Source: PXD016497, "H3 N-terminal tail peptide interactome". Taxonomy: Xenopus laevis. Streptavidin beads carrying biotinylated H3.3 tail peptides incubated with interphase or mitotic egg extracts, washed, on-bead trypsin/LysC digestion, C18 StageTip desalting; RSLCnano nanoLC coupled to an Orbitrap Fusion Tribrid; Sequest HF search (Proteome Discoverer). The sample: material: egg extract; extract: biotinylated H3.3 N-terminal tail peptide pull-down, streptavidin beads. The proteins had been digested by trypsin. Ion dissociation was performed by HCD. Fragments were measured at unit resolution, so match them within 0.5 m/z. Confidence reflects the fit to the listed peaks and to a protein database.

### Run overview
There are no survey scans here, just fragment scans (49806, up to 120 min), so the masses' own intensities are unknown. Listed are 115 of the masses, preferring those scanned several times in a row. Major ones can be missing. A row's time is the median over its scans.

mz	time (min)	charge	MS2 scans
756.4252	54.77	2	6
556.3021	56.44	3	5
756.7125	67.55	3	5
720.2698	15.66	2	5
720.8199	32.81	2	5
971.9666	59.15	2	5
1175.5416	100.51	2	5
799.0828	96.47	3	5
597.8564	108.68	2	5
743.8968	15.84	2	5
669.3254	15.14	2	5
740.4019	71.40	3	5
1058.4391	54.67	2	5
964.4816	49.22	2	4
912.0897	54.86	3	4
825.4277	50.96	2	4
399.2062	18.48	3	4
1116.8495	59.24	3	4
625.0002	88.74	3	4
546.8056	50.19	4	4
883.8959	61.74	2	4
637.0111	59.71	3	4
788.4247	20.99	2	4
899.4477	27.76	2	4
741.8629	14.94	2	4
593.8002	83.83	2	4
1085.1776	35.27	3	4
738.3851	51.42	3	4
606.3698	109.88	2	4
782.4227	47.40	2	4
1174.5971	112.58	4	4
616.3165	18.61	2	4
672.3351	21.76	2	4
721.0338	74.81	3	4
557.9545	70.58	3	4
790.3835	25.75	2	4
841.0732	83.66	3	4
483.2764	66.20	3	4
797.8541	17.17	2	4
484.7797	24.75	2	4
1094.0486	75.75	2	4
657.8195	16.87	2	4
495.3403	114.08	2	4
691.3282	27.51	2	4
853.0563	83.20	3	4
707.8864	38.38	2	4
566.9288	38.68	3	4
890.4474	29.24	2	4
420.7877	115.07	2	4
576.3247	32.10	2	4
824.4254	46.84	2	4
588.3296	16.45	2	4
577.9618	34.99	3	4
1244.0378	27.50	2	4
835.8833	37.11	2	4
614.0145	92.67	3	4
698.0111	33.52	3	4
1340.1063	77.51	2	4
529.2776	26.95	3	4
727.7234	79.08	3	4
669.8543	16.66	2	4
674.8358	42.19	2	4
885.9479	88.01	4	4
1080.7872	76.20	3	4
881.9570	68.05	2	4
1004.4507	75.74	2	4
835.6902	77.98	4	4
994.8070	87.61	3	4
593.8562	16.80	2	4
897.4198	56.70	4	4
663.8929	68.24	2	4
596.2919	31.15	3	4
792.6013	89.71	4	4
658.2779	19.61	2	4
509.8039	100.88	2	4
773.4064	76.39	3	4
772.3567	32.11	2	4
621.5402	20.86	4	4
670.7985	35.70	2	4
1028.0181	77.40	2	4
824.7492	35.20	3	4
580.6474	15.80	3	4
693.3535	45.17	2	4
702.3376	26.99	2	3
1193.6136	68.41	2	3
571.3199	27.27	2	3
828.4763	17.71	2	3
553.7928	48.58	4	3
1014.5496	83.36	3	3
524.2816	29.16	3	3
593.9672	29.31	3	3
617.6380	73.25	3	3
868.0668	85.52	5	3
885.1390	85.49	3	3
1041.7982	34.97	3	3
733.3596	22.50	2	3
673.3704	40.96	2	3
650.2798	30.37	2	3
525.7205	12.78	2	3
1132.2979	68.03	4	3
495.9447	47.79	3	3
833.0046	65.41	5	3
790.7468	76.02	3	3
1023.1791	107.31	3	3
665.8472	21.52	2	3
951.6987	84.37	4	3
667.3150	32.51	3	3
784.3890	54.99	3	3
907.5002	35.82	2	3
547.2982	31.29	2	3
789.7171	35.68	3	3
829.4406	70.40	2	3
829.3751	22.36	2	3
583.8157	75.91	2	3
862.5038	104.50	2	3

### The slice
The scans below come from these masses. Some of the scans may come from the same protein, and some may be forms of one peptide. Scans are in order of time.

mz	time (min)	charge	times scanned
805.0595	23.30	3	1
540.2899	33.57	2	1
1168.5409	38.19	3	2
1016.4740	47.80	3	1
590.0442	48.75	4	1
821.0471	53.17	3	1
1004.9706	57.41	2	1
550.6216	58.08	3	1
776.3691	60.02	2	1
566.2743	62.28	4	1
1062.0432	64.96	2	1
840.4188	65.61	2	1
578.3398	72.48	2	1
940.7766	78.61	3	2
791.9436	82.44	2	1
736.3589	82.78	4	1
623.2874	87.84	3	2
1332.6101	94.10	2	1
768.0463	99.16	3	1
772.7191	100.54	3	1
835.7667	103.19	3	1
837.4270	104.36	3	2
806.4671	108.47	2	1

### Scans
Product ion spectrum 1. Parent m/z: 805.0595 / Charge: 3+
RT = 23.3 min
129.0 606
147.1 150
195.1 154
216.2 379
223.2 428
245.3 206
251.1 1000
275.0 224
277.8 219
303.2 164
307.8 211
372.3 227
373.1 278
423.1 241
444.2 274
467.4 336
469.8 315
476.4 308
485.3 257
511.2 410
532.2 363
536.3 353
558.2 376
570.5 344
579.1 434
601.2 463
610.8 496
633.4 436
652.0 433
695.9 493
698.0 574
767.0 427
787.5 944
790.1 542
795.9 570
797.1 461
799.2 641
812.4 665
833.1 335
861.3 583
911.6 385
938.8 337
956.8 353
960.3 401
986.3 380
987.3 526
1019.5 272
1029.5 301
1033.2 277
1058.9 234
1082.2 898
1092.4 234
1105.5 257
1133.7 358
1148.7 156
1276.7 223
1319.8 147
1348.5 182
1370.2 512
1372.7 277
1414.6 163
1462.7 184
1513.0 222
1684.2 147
Ions assigned:
147.1,y1 +K
275.0,y2 +Q
1019.5,y9
1148.7,y10 +E
1276.7,y11 +Q
1462.7,y12 +W
1082.2,y19++
251.1,b2 +HL
476.4,b9++
633.4,b11++ +WQ
698.0,b12++ +E
812.4,b14++ +VE
129.0,y1-H2O
223.2,a2
303.2,y5++ or b6-H2O++
799.2,p-H2O+++
Best hit: HLSGEVAKEWQEVEEGDKSQK
P(correct): 0.98
Source protein: 26S proteasome non-ATPase regulatory subunit 2 (XELAEV_18027426mg, A0A974HKA0)

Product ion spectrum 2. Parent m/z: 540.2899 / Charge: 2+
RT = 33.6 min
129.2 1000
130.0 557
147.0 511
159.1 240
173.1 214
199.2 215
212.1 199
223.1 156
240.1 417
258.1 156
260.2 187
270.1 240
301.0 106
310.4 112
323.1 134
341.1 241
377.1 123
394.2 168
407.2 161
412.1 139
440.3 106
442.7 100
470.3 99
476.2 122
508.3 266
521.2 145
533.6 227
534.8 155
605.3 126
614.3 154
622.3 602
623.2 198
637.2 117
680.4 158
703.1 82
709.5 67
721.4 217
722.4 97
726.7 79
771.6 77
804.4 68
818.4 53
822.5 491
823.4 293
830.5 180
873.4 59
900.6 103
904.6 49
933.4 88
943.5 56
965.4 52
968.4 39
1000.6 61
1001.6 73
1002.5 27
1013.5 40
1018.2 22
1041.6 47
Ions assigned:
147.0,y1 +K
260.2,y2 +L
407.2,y3 +F
508.3,y4 +T
622.3,y5 +N
721.4,y6 +V
822.5,y7 +T
258.1,b2 +EQ
933.4,b8
129.2,y1-H2O
605.3,y5-NH3
804.4,y7-H2O
240.1,b2-H2O
341.1,b3-H2O
623.2,y5 isotope
722.4,y6 isotope
823.4,y7 isotope
Best hit: EQTVNTFLK
P(correct): 0.99
Source protein: Leukotriene A-4 hydrolase (lta4h.L, Q6IP81)

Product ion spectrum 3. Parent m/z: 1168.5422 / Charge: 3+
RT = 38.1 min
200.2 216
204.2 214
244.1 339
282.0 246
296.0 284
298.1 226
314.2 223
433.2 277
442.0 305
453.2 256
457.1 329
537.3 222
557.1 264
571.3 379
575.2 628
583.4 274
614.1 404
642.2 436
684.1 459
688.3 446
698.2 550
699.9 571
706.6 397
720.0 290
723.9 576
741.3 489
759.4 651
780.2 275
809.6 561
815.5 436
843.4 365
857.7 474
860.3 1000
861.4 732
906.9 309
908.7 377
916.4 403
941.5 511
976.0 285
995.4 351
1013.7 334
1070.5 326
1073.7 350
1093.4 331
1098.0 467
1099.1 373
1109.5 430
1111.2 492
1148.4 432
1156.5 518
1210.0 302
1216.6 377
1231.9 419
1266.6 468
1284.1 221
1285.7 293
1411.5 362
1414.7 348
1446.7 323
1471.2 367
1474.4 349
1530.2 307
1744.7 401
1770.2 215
Ions assigned:
204.2,y2 +GK
575.2,y5 +QDQ
688.3,y6 +I
759.4,y7 +A
860.3,y8 +T
1446.7,y15
723.9,y15++
1111.2,y23++
244.1,b3 +EGG
457.1,b5 +GR
571.3,b6 +N
741.3,b8 +LG
642.2,b13++
314.2,y3-H2O
557.1,y5-H2O
1285.7,y13-NH3
Best hit: EGGGRNLGTPSEQESTAAAEDGSANASVTAIQDQGK
P(correct): 0.90
Source protein: BAT2 N-terminal domain-containing protein (XELAEV_18025442mg, A0A974HLV1)

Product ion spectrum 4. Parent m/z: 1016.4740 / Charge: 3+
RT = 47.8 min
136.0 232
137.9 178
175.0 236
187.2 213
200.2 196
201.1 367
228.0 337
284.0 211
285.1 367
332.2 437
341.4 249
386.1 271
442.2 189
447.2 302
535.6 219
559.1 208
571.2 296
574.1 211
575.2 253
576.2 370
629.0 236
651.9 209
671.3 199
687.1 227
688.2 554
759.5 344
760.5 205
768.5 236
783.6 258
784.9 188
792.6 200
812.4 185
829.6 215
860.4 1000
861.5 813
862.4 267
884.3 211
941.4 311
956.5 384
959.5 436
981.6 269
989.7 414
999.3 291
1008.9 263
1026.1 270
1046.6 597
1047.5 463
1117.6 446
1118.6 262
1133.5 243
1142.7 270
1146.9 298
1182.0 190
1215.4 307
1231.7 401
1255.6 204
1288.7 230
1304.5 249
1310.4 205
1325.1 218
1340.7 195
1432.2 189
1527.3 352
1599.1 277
Relative to scan 3, this peptide measures about 456.20 Da lighter. Recurring here: scan 3's y5, y6, y7 and y8. Shifted by that mass: scan 3's b8 to 285.1 (b3 here).
Ions assigned:
332.2,y3 +QGK
447.2,y4 +D
575.2,y5 +Q
688.2,y6 +I
759.5,y7 +A
860.4,y8 +T
959.5,y9 +V
1046.6,y10 +S
1117.6,y11 +A
1231.7,y12 +N
651.9,y13++ +A
228.0,b2 +NL
285.1,b3 +G
386.1,b4 +T
956.5,b9
1215.4,b12 +STA
1340.7,b14-NH3
792.6,b16-H2O++
200.2,a2
671.3,y6-NH3 or a7
760.5,y7 isotope
1047.5,y10 isotope
1118.6,y11 isotope
Best hit: NLGTPSEQESTAAAEDGSANASVTAIQDQGK
P(correct): 0.99
Source protein: BAT2 N-terminal domain-containing protein (XELAEV_18025442mg, A0A974HLV1)

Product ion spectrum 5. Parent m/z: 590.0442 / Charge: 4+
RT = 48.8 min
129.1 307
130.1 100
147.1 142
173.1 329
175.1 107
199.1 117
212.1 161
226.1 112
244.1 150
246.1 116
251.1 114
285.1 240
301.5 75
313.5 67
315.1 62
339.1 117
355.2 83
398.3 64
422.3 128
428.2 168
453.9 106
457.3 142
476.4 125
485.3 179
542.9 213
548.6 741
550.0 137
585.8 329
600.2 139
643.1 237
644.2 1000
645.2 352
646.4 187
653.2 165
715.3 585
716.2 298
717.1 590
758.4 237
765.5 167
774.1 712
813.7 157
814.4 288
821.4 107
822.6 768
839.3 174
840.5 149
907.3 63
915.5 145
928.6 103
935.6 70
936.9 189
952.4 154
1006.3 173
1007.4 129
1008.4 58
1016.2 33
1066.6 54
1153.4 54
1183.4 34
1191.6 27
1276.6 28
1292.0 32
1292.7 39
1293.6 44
Ions assigned: no ion series assigned
Best hit: none found

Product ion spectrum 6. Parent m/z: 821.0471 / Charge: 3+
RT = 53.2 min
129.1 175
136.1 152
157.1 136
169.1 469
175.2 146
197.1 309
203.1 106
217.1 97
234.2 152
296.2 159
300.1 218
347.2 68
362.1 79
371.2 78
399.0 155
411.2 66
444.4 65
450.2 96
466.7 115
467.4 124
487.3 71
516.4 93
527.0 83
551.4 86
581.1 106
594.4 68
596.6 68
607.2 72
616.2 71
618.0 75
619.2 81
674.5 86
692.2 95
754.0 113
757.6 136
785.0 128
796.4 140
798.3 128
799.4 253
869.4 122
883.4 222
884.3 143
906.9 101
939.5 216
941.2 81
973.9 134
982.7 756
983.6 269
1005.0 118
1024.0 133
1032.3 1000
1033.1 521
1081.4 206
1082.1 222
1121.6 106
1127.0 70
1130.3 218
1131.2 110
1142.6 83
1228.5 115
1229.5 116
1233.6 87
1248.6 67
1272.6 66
Ions assigned:
234.2,y2 +SK
347.2,y3 +L
450.2,y4 +C
581.1,y5 +M
796.4,y7 +SQ
883.4,y8 +S
1228.5,y11 +SEE
982.7,y17++
1032.3,y18++ +V
1081.4,y19++ +V
1130.3,y20++ +P
754.0,y20+++
203.1,b2 +SD
300.1,b3 +P
1233.6,b11
941.2,b17++
129.1,y1-H2O
217.1,y2-NH3
175.2,a2
371.2,a4
399.0,y7++ or b4
136.1,Y immonium
884.3,y8 isotope
Best hit: SDPVVSYRETVSEESSQMCLSK
P(correct): 0.99
Source protein: Elongation factor 2 (eef2.1.L, Q7ZXP8)

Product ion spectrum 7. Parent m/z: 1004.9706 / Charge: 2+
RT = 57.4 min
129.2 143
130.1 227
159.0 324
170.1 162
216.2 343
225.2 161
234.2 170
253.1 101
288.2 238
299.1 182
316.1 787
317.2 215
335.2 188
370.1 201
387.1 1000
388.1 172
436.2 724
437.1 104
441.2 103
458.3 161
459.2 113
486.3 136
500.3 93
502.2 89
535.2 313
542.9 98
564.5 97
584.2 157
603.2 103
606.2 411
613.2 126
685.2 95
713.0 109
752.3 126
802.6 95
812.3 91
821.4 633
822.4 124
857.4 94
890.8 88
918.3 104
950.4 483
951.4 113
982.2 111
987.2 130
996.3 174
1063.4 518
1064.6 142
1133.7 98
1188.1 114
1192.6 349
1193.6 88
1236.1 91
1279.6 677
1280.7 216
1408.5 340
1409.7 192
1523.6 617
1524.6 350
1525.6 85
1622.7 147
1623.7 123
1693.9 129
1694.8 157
Ions assigned:
234.2,y2 +SK
335.2,y3 +T
436.2,y4 +T
535.2,y5 +V
606.2,y6 +A
821.4,y8 +SQ
950.4,y9 +E
1063.4,y10 +L
1192.6,y11 +E
1279.6,y12 +S
1408.5,y13 +E
1523.6,y14 +D
1622.7,y15 +V
812.3,y15++
1693.9,y16 +A
316.1,b2 +WE
387.1,b3 +A
486.3,b4 +V
130.1,y1-NH3
370.1,b3-NH3
584.2,b5-NH3
918.3,a8
388.1,b3 isotope
437.1,y4 isotope
822.4,y8 isotope
951.4,y9 isotope
1064.6,y10 isotope
1193.6,y11 isotope
1280.7,y12 isotope
1409.7,y13 isotope
1524.6,y14 isotope
1623.7,y15 isotope
1694.8,y16 isotope
Best hit: WEAVDESELESQAVTTSK
P(correct): 0.99
Source protein: U2 snRNP-associated SURP motif-containing protein (u2surp.L, A0A8J0VHL8)

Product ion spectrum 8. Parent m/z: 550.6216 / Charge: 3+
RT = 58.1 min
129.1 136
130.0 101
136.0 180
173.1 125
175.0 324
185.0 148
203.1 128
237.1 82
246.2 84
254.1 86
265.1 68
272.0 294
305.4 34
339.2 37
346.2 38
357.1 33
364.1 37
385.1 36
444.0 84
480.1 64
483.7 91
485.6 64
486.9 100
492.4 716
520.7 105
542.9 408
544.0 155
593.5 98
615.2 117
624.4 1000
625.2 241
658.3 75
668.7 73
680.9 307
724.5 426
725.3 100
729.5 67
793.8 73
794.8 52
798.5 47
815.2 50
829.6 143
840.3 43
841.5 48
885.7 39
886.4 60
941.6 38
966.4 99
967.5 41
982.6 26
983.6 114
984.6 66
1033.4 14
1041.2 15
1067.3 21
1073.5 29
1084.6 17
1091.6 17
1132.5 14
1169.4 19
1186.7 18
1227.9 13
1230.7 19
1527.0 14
Ions assigned:
886.4,y7
444.0,y7++
983.6,y8 +P
492.4,y8++
1084.6,y9 +T
542.9,y9++
624.4,y10++ +Y
680.9,y11++ +L
724.5,y12++ +S
203.1,b2 +DS
798.5,y6-NH3
185.0,b2-H2O
272.0,b3-H2O
385.1,b4-H2O
729.5,b13-H2O++
175.0,y1 or a2
136.0,Y immonium
984.6,y8 isotope
Best hit: DSSLYTPALEELRR
P(correct): 0.99
Source protein: 26S proteasome non-ATPase regulatory subunit 2 (XELAEV_18027426mg, A0A974HKA0)

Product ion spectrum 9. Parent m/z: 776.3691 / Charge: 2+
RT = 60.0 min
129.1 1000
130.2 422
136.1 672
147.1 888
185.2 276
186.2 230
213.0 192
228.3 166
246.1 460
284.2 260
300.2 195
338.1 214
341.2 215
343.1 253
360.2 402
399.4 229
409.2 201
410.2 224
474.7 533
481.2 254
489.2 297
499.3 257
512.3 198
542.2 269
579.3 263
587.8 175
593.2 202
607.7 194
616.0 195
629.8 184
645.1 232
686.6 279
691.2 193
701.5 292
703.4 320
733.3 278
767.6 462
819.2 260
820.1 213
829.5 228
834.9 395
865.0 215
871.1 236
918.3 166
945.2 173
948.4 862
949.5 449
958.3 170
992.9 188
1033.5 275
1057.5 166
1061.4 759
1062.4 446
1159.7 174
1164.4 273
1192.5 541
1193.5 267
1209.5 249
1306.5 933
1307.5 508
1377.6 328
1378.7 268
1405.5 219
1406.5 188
Ions assigned:
147.1,y1 +K
246.1,y2 +V
360.2,y3 +N
733.3,y6 +ELM
691.2,b5
819.2,b6 +Q
410.2,b6++
948.4,b7 +E
474.7,b7++
1061.4,b8 +L
1192.5,b9 +M
1306.5,b10 +N
1405.5,b11 +V
703.4,b11++
129.1,y1-H2O
343.1,y3-NH3
767.6,p-H2O++
136.1,Y immonium
949.5,b7 isotope
1062.4,b8 isotope
1193.5,b9 isotope
1307.5,b10 isotope
1406.5,b11 isotope
Best hit: [-17.0265]-QMREYQELMNVK
P(correct): 0.99
Source protein: a variant or close relative of Keratin, type II cytoskeletal 8 (P08776)

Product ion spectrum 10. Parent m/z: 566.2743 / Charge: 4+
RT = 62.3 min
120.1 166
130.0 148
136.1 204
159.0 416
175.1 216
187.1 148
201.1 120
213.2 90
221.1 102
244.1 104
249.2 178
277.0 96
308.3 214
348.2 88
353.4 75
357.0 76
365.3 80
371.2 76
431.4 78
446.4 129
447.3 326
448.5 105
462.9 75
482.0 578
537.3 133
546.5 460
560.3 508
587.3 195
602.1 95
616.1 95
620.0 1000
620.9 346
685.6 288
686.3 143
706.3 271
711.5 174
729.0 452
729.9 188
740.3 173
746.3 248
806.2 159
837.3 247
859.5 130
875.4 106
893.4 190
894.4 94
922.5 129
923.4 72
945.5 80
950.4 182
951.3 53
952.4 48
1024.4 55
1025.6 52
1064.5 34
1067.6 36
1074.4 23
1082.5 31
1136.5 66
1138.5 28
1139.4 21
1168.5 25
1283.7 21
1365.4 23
Ions assigned:
175.1,y1 +R
308.3,y5++
482.0,y8++ +AYI
546.5,y9++ +E
620.0,y10++ +F
685.6,y11++ +M
729.0,y12++ +S
560.3,b5
806.2,b7 +MD
893.4,b8 +S
447.3,b8++
1024.4,b9 +M
711.5,y6-NH3
945.5,y8-NH3
537.3,y9-H2O++
875.4,b8-H2O
446.4,y7++ or b4
120.1,F immonium
136.1,Y immonium
894.4,b8 isotope
Best hit: TTRSNMDSMFEAYIGNLRR
P(correct): 0.99
Source protein: a variant or close relative of Keratin, type II cytoskeletal 8 (P08776)

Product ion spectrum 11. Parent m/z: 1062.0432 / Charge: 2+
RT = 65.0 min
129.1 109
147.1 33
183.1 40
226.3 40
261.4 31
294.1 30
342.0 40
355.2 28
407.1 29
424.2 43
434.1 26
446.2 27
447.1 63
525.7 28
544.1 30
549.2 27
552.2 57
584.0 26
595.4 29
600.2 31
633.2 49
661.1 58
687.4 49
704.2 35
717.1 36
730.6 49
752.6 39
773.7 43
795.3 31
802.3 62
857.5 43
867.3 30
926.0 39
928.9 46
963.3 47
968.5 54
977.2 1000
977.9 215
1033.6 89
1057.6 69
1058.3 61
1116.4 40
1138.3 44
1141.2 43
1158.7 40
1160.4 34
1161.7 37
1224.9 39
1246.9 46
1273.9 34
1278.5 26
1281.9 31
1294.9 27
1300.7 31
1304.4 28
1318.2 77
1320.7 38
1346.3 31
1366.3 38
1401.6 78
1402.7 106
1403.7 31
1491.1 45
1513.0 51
Ions assigned:
147.1,y1 +K
447.1,y4 +GEN
633.2,y5 +W
1033.6,y9
1401.6,y13
977.2,y18++
129.1,y1-H2O
704.2,b7-H2O
802.3,b8-NH3
Best hit: VAPPTQQPSALGTELWGENK
P(correct): 0.90
Source protein: BAT2 N-terminal domain-containing protein (XELAEV_18025442mg, A0A974HLV1)

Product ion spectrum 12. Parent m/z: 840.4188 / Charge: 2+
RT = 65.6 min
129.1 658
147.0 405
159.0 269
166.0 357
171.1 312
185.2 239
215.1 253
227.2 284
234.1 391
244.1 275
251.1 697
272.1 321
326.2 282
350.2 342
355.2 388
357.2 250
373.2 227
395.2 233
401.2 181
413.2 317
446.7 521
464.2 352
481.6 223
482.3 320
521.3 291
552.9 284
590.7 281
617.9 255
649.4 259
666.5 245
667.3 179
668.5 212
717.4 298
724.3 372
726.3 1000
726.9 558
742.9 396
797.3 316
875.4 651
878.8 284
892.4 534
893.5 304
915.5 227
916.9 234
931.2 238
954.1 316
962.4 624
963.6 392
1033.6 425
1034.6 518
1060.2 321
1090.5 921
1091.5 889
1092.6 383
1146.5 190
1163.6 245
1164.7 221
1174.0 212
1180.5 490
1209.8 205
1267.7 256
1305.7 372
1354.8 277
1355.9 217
Ions assigned:
147.0,y1 +K
521.3,y4 +FNI
649.4,y5 +K
875.4,y7 +PE
962.4,y8 +S
1033.6,y9 +A
1180.5,y10 +F
590.7,y10++
1267.7,y11 +S
1354.8,y12 +S
726.3,y13++ +P
326.2,b3 +[+42.0106]-ADP
413.2,b4 +S
129.1,y1-H2O
357.2,y3-NH3
1163.6,y10-NH3
717.4,y13-H2O++
395.2,b4-H2O
963.6,y8 isotope
1164.7,y10-NH3 isotope
1355.9,y12 isotope
Best hit: [+42.0106]-ADPSSFASPEKFNIK
P(correct): 0.99
Source protein: Leukotriene A-4 hydrolase (lta4h.L, Q6IP81)

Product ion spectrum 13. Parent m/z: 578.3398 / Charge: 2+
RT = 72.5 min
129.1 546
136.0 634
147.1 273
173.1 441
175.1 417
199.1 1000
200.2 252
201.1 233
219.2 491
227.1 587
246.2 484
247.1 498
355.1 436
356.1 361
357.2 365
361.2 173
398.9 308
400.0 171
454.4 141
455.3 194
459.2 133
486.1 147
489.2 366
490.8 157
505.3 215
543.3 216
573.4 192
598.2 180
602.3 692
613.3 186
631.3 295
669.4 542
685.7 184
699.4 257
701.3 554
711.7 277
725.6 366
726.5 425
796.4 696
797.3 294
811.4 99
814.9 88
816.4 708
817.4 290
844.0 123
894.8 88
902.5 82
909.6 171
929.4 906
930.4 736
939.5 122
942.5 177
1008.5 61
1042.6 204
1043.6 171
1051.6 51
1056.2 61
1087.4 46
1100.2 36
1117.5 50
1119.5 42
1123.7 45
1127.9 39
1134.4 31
Ions assigned:
175.1,y1 +R
246.2,y2 +A
361.2,y3 +D
489.2,y4 +Q
602.3,y5 +L
701.3,y6 +V
816.4,y7 +D
929.4,y8 +L
1042.6,y9 +L
227.1,b2 +IL
455.3,b4 +LD
199.1,a2
817.4,y7 isotope
1043.6,y9 isotope
Best hit: ILLDVLQDAR
P(correct): 0.99
Source protein: ERO1-like protein alpha (ero1a, Q6DD71)

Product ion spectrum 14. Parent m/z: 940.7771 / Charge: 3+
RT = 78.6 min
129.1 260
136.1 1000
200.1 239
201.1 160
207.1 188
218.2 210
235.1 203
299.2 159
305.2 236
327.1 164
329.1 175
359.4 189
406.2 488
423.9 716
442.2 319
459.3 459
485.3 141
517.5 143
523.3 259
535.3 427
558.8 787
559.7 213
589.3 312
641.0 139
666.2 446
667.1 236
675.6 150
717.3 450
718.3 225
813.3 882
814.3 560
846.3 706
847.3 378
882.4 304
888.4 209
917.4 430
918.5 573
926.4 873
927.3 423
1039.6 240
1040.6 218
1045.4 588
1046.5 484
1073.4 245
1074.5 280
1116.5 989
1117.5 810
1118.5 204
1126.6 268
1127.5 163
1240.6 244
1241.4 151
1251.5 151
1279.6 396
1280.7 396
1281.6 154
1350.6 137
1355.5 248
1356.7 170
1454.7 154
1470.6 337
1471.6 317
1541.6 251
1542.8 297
Ions assigned:
218.2,y2 +AK
305.2,y3 +S
406.2,y4 +T
535.3,y5 +E
666.2,y6 +M
813.3,y7 +F
926.4,y8 +L
1039.6,y9 +L
1126.6,y10 +S
1240.6,y11 +N
1355.5,y12 +D
1470.6,y13 +D
1541.6,y14 +A
888.4,y16++ +AY
327.1,b3 +RAV
442.2,b4 +D
589.3,b5 +F
717.3,b6 +Q
359.4,b6++
846.3,b7 +E
423.9,b7++
917.4,b8 +A
459.3,b8++
1045.4,b9 +Q
523.3,b9++
558.8,b10++ +A
1279.6,b11 +Y
1350.6,b12 +A
675.6,b12++
882.4,b16-H2O++
299.2,a3
1251.5,a11
129.1,a1 or y1-H2O
200.1,a2 or y2-H2O
1116.5,b10 or y20++
136.1,Y immonium
667.1,y6 isotope
718.3,b6 isotope
814.3,y7 isotope
847.3,b7 isotope
927.3,y8 isotope
1046.5,b9 isotope
1127.5,y10 isotope
1241.4,y11 isotope
1280.7,b11 isotope
1356.7,y12 isotope
1471.6,y13 isotope
1542.8,y14 isotope
Best hit: RAVDFQEAQAYADDNSLLFMETSAK
P(correct): 0.99
Source protein: small monomeric GTPase (rab5a.L, Q7ZYB0)

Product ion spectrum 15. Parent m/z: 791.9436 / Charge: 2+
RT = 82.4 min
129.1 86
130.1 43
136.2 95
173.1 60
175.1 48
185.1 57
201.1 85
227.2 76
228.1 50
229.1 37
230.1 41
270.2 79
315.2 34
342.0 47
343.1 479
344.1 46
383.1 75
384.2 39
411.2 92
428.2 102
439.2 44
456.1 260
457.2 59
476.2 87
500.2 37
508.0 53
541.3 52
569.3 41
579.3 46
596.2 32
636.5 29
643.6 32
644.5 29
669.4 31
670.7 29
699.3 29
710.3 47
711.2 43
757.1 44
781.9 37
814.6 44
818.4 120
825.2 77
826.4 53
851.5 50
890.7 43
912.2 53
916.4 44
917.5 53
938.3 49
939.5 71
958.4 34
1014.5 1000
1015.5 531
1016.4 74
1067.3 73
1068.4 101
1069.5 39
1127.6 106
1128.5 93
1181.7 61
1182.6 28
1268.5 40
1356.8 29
Ions assigned:
175.1,y1 +R
476.2,y4 +SLT
818.4,y8
917.5,y9 +V
1014.5,y10 +P
1127.6,y11 +L
228.1,b2 +IN
343.1,b3 +D
456.1,b4 +L
569.3,b5 +L
439.2,b4-NH3
315.2,a3
428.2,a4
541.3,a5
457.2,b4 isotope
1015.5,y10 isotope
1128.5,y11 isotope
Best hit: INDLLPVGAVDSLTR
P(correct): 0.99
Source protein: Leukocyte elastase inhibitor (serpinb6.L, Q7SYX2)

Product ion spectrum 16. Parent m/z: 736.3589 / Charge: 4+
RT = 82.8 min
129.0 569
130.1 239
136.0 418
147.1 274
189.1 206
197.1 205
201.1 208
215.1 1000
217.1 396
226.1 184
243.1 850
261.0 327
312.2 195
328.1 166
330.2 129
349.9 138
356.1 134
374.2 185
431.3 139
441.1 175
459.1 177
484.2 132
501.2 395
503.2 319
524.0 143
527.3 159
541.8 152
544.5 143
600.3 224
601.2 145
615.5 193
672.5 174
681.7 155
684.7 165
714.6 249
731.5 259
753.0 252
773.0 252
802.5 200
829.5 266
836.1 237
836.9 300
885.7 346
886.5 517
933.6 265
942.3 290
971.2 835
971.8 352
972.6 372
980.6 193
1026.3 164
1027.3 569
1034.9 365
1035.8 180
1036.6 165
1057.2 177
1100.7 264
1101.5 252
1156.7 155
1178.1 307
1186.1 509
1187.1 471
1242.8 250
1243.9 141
Ions assigned:
147.1,y1 +K
261.0,y2 +N
374.2,y3 +I
503.2,y4 +E
714.6,y11++
885.7,y14++ +VED
942.3,y15++ +L
971.2,y16++ +G
1034.9,y17++ +Q
1100.7,y18++ +M
1186.1,y20++ +GN
1242.8,y21++ +L
243.1,b2 +LE
330.2,b3 +S
459.1,b4 +E
129.0,y1-H2O
356.1,y3-H2O
600.3,y5-H2O
933.6,y15-H2O++
312.2,b3-H2O
441.1,b4-H2O
215.1,a2
136.0,Y immonium
Best hit: LESELGNMQGLVEDFKNKYEDEINK
P(correct): 0.99
Source protein: a variant or close relative of Keratin, type II cytoskeletal 8 (P08776)

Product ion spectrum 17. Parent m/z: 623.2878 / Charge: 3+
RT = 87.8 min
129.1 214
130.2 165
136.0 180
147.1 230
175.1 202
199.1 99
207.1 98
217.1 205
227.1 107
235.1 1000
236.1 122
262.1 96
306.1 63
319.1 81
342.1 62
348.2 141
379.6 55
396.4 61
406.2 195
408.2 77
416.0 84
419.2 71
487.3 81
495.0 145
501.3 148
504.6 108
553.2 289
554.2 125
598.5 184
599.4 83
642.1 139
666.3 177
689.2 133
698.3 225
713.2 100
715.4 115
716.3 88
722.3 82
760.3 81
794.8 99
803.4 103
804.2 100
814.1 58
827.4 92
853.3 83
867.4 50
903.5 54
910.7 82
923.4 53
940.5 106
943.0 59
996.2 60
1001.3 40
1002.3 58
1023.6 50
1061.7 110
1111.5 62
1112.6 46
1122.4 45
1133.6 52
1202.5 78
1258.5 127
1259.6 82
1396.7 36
Ions assigned:
147.1,y1 +K
262.1,y2 +D
319.1,y3 +G
406.2,y4 +S
553.2,y5 +F
666.3,y6 +L
867.4,y8 +NS
1111.5,y10 +DE
1258.5,y11 +F
698.3,y12++ +H
803.4,y14++ +PL
306.1,b5++
379.6,b6++ +F
1001.3,b8 +DE
501.3,b8++
1202.5,b10 +NS
129.1,y1-H2O
342.1,b3-H2O
235.1,a2
554.2,y5 isotope
1112.6,y10 isotope
1259.6,y11 isotope
Best hit: DFPLHFDENSLFSGDK
P(correct): 0.99
Source protein: ERO1-like protein alpha (ero1a, Q6DD71)

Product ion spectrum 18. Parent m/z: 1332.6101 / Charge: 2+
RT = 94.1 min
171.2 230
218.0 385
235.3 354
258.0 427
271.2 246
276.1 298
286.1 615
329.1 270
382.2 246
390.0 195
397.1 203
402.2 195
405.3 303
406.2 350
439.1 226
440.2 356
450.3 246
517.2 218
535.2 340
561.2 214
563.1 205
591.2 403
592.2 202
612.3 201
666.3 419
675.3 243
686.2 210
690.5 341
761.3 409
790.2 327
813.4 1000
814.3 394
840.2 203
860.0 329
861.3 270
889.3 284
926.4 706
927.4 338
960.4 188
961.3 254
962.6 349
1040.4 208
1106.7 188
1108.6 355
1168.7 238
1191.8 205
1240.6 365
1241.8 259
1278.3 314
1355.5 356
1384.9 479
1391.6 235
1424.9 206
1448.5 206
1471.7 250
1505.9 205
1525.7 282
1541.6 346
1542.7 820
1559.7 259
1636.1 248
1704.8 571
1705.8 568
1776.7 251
Relative to scan 14, this peptide measures about 156.10 Da lighter. Recurring here: scan 14's y4, y5, y6, y7, y8, y11, y12 and y14. Shifted by that mass: that scan's b3 to 171.2 (b2 here), b4 to 286.1 (b3 here), b6 to 561.2 (b5 here), b7 to 690.5 (b6 here), b8 to 761.3 (b7 here).
Ions assigned:
218.0,y2 +AK
406.2,y4 +TS
535.2,y5 +E
666.3,y6 +M
813.4,y7 +F
926.4,y8 +L
1240.6,y11 +NSL
1355.5,y12 +D
1541.6,y14 +AD
1704.8,y15 +Y
171.2,b2 +AV
286.1,b3 +D
561.2,b5 +FQ
690.5,b6 +E
761.3,b7 +A
889.3,b8 +Q
960.4,b9 +A
517.2,y5-H2O
258.0,a3
814.3,y7 isotope
927.4,y8 isotope
1241.8,y11 isotope
1705.8,y15 isotope
Best hit: AVDFQEAQAYADDNSLLFMETSAK
P(correct): 0.99
Source protein: small monomeric GTPase (rab5a.L, Q7ZYB0)

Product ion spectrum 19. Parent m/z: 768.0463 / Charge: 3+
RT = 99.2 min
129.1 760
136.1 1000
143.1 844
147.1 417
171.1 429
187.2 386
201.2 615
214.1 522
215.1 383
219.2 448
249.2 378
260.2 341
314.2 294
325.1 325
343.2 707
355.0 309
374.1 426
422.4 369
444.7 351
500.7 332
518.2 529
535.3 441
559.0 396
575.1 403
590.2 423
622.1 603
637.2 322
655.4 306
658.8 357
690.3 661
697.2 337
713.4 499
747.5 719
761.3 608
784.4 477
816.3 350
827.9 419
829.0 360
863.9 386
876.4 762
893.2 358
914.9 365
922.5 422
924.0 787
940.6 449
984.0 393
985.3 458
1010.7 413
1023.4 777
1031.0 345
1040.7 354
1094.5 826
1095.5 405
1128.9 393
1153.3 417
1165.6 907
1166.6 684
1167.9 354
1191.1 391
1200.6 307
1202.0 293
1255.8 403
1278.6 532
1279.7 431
Ions assigned:
147.1,y1 +K
518.2,y5
690.3,y7 +GD
747.5,y8 +G
876.4,y9 +E
1023.4,y10 +F
1094.5,y11 +A
1165.6,y12 +A
1278.6,y13 +L
713.4,y14++ +F
924.0,y17++ +YEE
143.1,b2 +AA
214.1,b3 +A
343.2,b4 +E
893.2,b17++
129.1,y1-H2O
136.1,Y immonium
1095.5,y11 isotope
1166.6,y12 isotope
1279.7,y13 isotope
Best hit: AAAEIYEEFLAAFEGGDGSKVK
P(correct): 0.99
Source protein: a variant or close relative of U2 snRNP-associated SURP motif-containing protein (u2surp.L, A0A8J0VHL8)

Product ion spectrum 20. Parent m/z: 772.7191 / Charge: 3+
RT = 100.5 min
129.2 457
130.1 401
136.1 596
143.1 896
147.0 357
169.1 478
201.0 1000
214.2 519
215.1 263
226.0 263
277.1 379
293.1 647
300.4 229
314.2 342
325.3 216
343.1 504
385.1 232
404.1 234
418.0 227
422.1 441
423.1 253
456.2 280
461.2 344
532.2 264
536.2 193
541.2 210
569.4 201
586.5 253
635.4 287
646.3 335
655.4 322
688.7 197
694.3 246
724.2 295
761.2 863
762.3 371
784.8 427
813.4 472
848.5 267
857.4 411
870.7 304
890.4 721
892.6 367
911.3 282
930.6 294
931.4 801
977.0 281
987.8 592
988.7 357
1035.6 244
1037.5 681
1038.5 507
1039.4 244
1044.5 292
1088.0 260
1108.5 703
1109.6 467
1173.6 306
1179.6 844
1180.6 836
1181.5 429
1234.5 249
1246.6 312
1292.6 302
Ions assigned:
147.0,y1 +K
461.2,y4 +SKV
532.2,y5 +A
761.2,y8 +GGD
890.4,y9 +E
1037.5,y10 +F
1108.5,y11 +A
1179.6,y12 +A
1292.6,y13 +L
784.8,y15++ +EF
931.4,y17++ +YE
987.8,y18++ +I
1088.0,y20++ +AE
143.1,b2 +AA
214.2,b3 +A
343.1,b4 +E
456.2,b5 +I
569.4,b10++
136.1,Y immonium
762.3,y8 isotope
1038.5,y10 isotope
1109.6,y11 isotope
Best hit: AAAEIYEEFLAAFEGGDASKVK
P(correct): 0.99
Source protein: U2 snRNP-associated SURP motif-containing protein (u2surp.L, A0A8J0VHL8)

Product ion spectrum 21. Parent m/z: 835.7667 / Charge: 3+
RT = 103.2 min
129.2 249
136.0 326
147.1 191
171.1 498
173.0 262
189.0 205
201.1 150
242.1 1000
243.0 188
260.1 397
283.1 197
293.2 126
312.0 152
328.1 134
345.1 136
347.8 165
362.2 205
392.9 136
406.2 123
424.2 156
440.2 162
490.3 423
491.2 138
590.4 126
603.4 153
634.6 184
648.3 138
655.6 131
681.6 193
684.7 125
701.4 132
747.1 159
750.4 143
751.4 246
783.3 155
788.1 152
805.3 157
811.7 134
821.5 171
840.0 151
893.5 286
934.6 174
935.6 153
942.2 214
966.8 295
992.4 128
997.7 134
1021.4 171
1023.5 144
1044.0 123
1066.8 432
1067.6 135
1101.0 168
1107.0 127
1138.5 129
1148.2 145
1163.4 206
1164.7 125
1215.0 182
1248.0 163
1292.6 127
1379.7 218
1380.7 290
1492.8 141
Ions assigned:
147.1,y1 +K
362.2,y3 +QS
490.3,y4 +K
603.4,y5 +I
750.4,y6 +F
821.5,y7 +A
934.6,y8 +L
1164.7,y10 +N[+0.9840]D
1380.7,y12 +SE
893.5,y15++ +YEL
1023.5,y17++ +LF
1066.8,y18++ +S
189.0,b2 +ST
260.1,b3 +A
129.2,y1-H2O
171.1,b2-H2O
242.1,b3-H2O
136.0,Y immonium
491.2,y4 isotope
Best hit: STAISLFYELSEN[+0.9840]DLAFIKQSK
P(correct): 0.45
Not ruled out: STAISLFYELSENDLAFIKQSK via the M+1 peak - 0.20
The extra dalton could be deamidation or an isotope peak.
Source protein: Elongation factor 2 (eef2.1.L, Q7ZXP8), if the peptide is right

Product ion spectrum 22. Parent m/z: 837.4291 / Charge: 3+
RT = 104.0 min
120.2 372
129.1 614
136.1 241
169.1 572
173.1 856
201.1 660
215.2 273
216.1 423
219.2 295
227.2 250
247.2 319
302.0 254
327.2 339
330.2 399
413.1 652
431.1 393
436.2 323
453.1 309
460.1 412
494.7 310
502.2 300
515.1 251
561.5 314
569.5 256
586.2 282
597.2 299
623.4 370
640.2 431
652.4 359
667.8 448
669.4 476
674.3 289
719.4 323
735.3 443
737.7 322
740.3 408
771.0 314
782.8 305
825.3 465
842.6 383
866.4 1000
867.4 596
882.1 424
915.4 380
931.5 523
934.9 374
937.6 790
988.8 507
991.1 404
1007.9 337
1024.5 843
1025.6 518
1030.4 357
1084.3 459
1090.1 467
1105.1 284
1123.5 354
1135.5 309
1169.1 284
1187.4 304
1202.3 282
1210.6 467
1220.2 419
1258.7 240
Ions assigned:
436.2,y4
640.2,y6 +FG
866.4,y8 +PE
937.6,y9 +A
1024.5,y10 +S
1123.5,y11 +V
1210.6,y12 +S
991.1,y20++
1105.1,y22++ +EV
201.1,b2 +TV
302.0,b3 +T
431.1,b4 +E
129.1,y1-H2O
173.1,a2
502.2,a5
597.2,y12-NH3++ or y12-H2O++
120.2,F immonium
867.4,y8 isotope
1025.6,y10 isotope
Best hit: TVTEVPAAISSMLSVSAPEFGTTSK
P(correct): 0.99
Source protein: BAT2 N-terminal domain-containing protein (XELAEV_18025442mg, A0A974HLV1)

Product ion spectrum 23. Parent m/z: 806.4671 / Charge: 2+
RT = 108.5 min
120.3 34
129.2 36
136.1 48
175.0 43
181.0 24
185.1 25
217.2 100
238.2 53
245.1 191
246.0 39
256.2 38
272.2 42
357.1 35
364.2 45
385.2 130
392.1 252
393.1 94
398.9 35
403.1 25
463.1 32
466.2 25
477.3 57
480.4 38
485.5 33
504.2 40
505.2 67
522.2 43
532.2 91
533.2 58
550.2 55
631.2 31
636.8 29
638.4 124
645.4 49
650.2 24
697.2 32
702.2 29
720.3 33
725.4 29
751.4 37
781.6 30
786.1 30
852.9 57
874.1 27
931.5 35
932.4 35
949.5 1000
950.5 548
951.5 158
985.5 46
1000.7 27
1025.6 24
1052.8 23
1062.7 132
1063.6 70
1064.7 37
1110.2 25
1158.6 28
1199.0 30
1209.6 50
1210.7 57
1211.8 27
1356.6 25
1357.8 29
Ions assigned:
175.0,y1 +R
272.2,y2 +P
638.4,y6
751.4,y7 +L
949.5,y9 +PT
1062.7,y10 +I
1209.6,y11 +F
256.2,b3 +SAP
403.1,b4 +F
550.2,b5 +F
931.5,y9-H2O
238.2,b3-H2O
385.2,b4-H2O
532.2,b5-H2O
645.4,b6-H2O
522.2,a5
950.5,y9 isotope
1063.6,y10 isotope
Best hit: SAPFFIPTLPGLVPR
P(correct): 0.99
Source protein: MGC53182 protein (wdr36.S, Q801Q6)

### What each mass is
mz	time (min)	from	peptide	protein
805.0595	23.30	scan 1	HLSGEVAKEWQEVEEGDKSQK	26S proteasome non-ATPase regulatory subunit 2 (A0A974HKA0)
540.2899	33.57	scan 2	EQTVNTFLK	lta4h.L
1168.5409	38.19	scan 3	EGGGRNLGTPSEQESTAAAEDGSANASVTAIQDQGK	BAT2 N-terminal domain-containing protein (A0A974HLV1)
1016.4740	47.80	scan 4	NLGTPSEQESTAAAEDGSANASVTAIQDQGK	BAT2 N-terminal domain-containing protein (A0A974HLV1)
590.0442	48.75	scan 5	unknown	-
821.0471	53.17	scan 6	SDPVVSYRETVSEESSQMCLSK	eef2.1.L
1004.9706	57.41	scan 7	WEAVDESELESQAVTTSK	u2surp.L
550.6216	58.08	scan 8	DSSLYTPALEELRR	26S proteasome non-ATPase regulatory subunit 2 (A0A974HKA0)
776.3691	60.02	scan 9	[-17.0265]-QMREYQELMNVK	a variant or close relative of Keratin, type II cytoskeletal 8 (P08776)
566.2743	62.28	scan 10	TTRSNMDSMFEAYIGNLRR	a variant or close relative of Keratin, type II cytoskeletal 8 (P08776)
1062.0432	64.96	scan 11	VAPPTQQPSALGTELWGENK	BAT2 N-terminal domain-containing protein (A0A974HLV1)
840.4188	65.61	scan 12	[+42.0106]-ADPSSFASPEKFNIK	lta4h.L
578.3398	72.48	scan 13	ILLDVLQDAR	ero1a
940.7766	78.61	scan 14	RAVDFQEAQAYADDNSLLFMETSAK	rab5a.L
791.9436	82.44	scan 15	INDLLPVGAVDSLTR	serpinb6.L
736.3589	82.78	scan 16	LESELGNMQGLVEDFKNKYEDEINK	a variant or close relative of Keratin, type II cytoskeletal 8 (P08776)
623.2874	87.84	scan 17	DFPLHFDENSLFSGDK	ero1a
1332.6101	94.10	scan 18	AVDFQEAQAYADDNSLLFMETSAK	rab5a.L
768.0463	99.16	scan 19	AAAEIYEEFLAAFEGGDGSKVK	a variant or close relative of u2surp.L
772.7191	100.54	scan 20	AAAEIYEEFLAAFEGGDASKVK	u2surp.L
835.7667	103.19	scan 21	STAISLFYELSEN[+0.9840]DLAFIKQSK (only a guess)	eef2.1.L, if the peptide is right
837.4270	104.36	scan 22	TVTEVPAAISSMLSVSAPEFGTTSK	BAT2 N-terminal domain-containing protein (A0A974HLV1)
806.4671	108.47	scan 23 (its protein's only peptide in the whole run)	SAPFFIPTLPGLVPR	wdr36.S (rests on one peptide)

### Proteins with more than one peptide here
- Scans 1 and 8: 2 peptides of 26S proteasome non-ATPase regulatory subunit 2 (XELAEV_18027426mg, A0A974HKA0). These scans cover residues 62-75 and 156-176 of its 899 residues.
- Scans 2 and 12: 2 peptides of Leukotriene A-4 hydrolase (lta4h.L, Q6IP81). These scans cover residues 2-16 and 579-587 of its 609 residues.
- Scans 3, 4, 11 and 22: 4 peptides of BAT2 N-terminal domain-containing protein (XELAEV_18025442mg, A0A974HLV1). These scans cover residues 182-217, 1846-1865 and 2030-2054 of its 2788 residues.
- Scans 7, 19 and 20: 3 peptides of U2 snRNP-associated SURP motif-containing protein (u2surp.L, A0A8J0VHL8) or of its close relatives.
- Scans 9, 10 and 16: 3 peptides of Keratin, type II cytoskeletal 8 (P08776) or of its close relatives.
- Scans 13 and 17: 2 peptides of ERO1-like protein alpha (ero1a, Q6DD71). These scans cover residues 341-366 of its 465 residues.
- Scans 14 and 18: 2 peptides of small monomeric GTPase (rab5a.L, Q7ZYB0). These scans cover residues 142-166 of its 216 residues.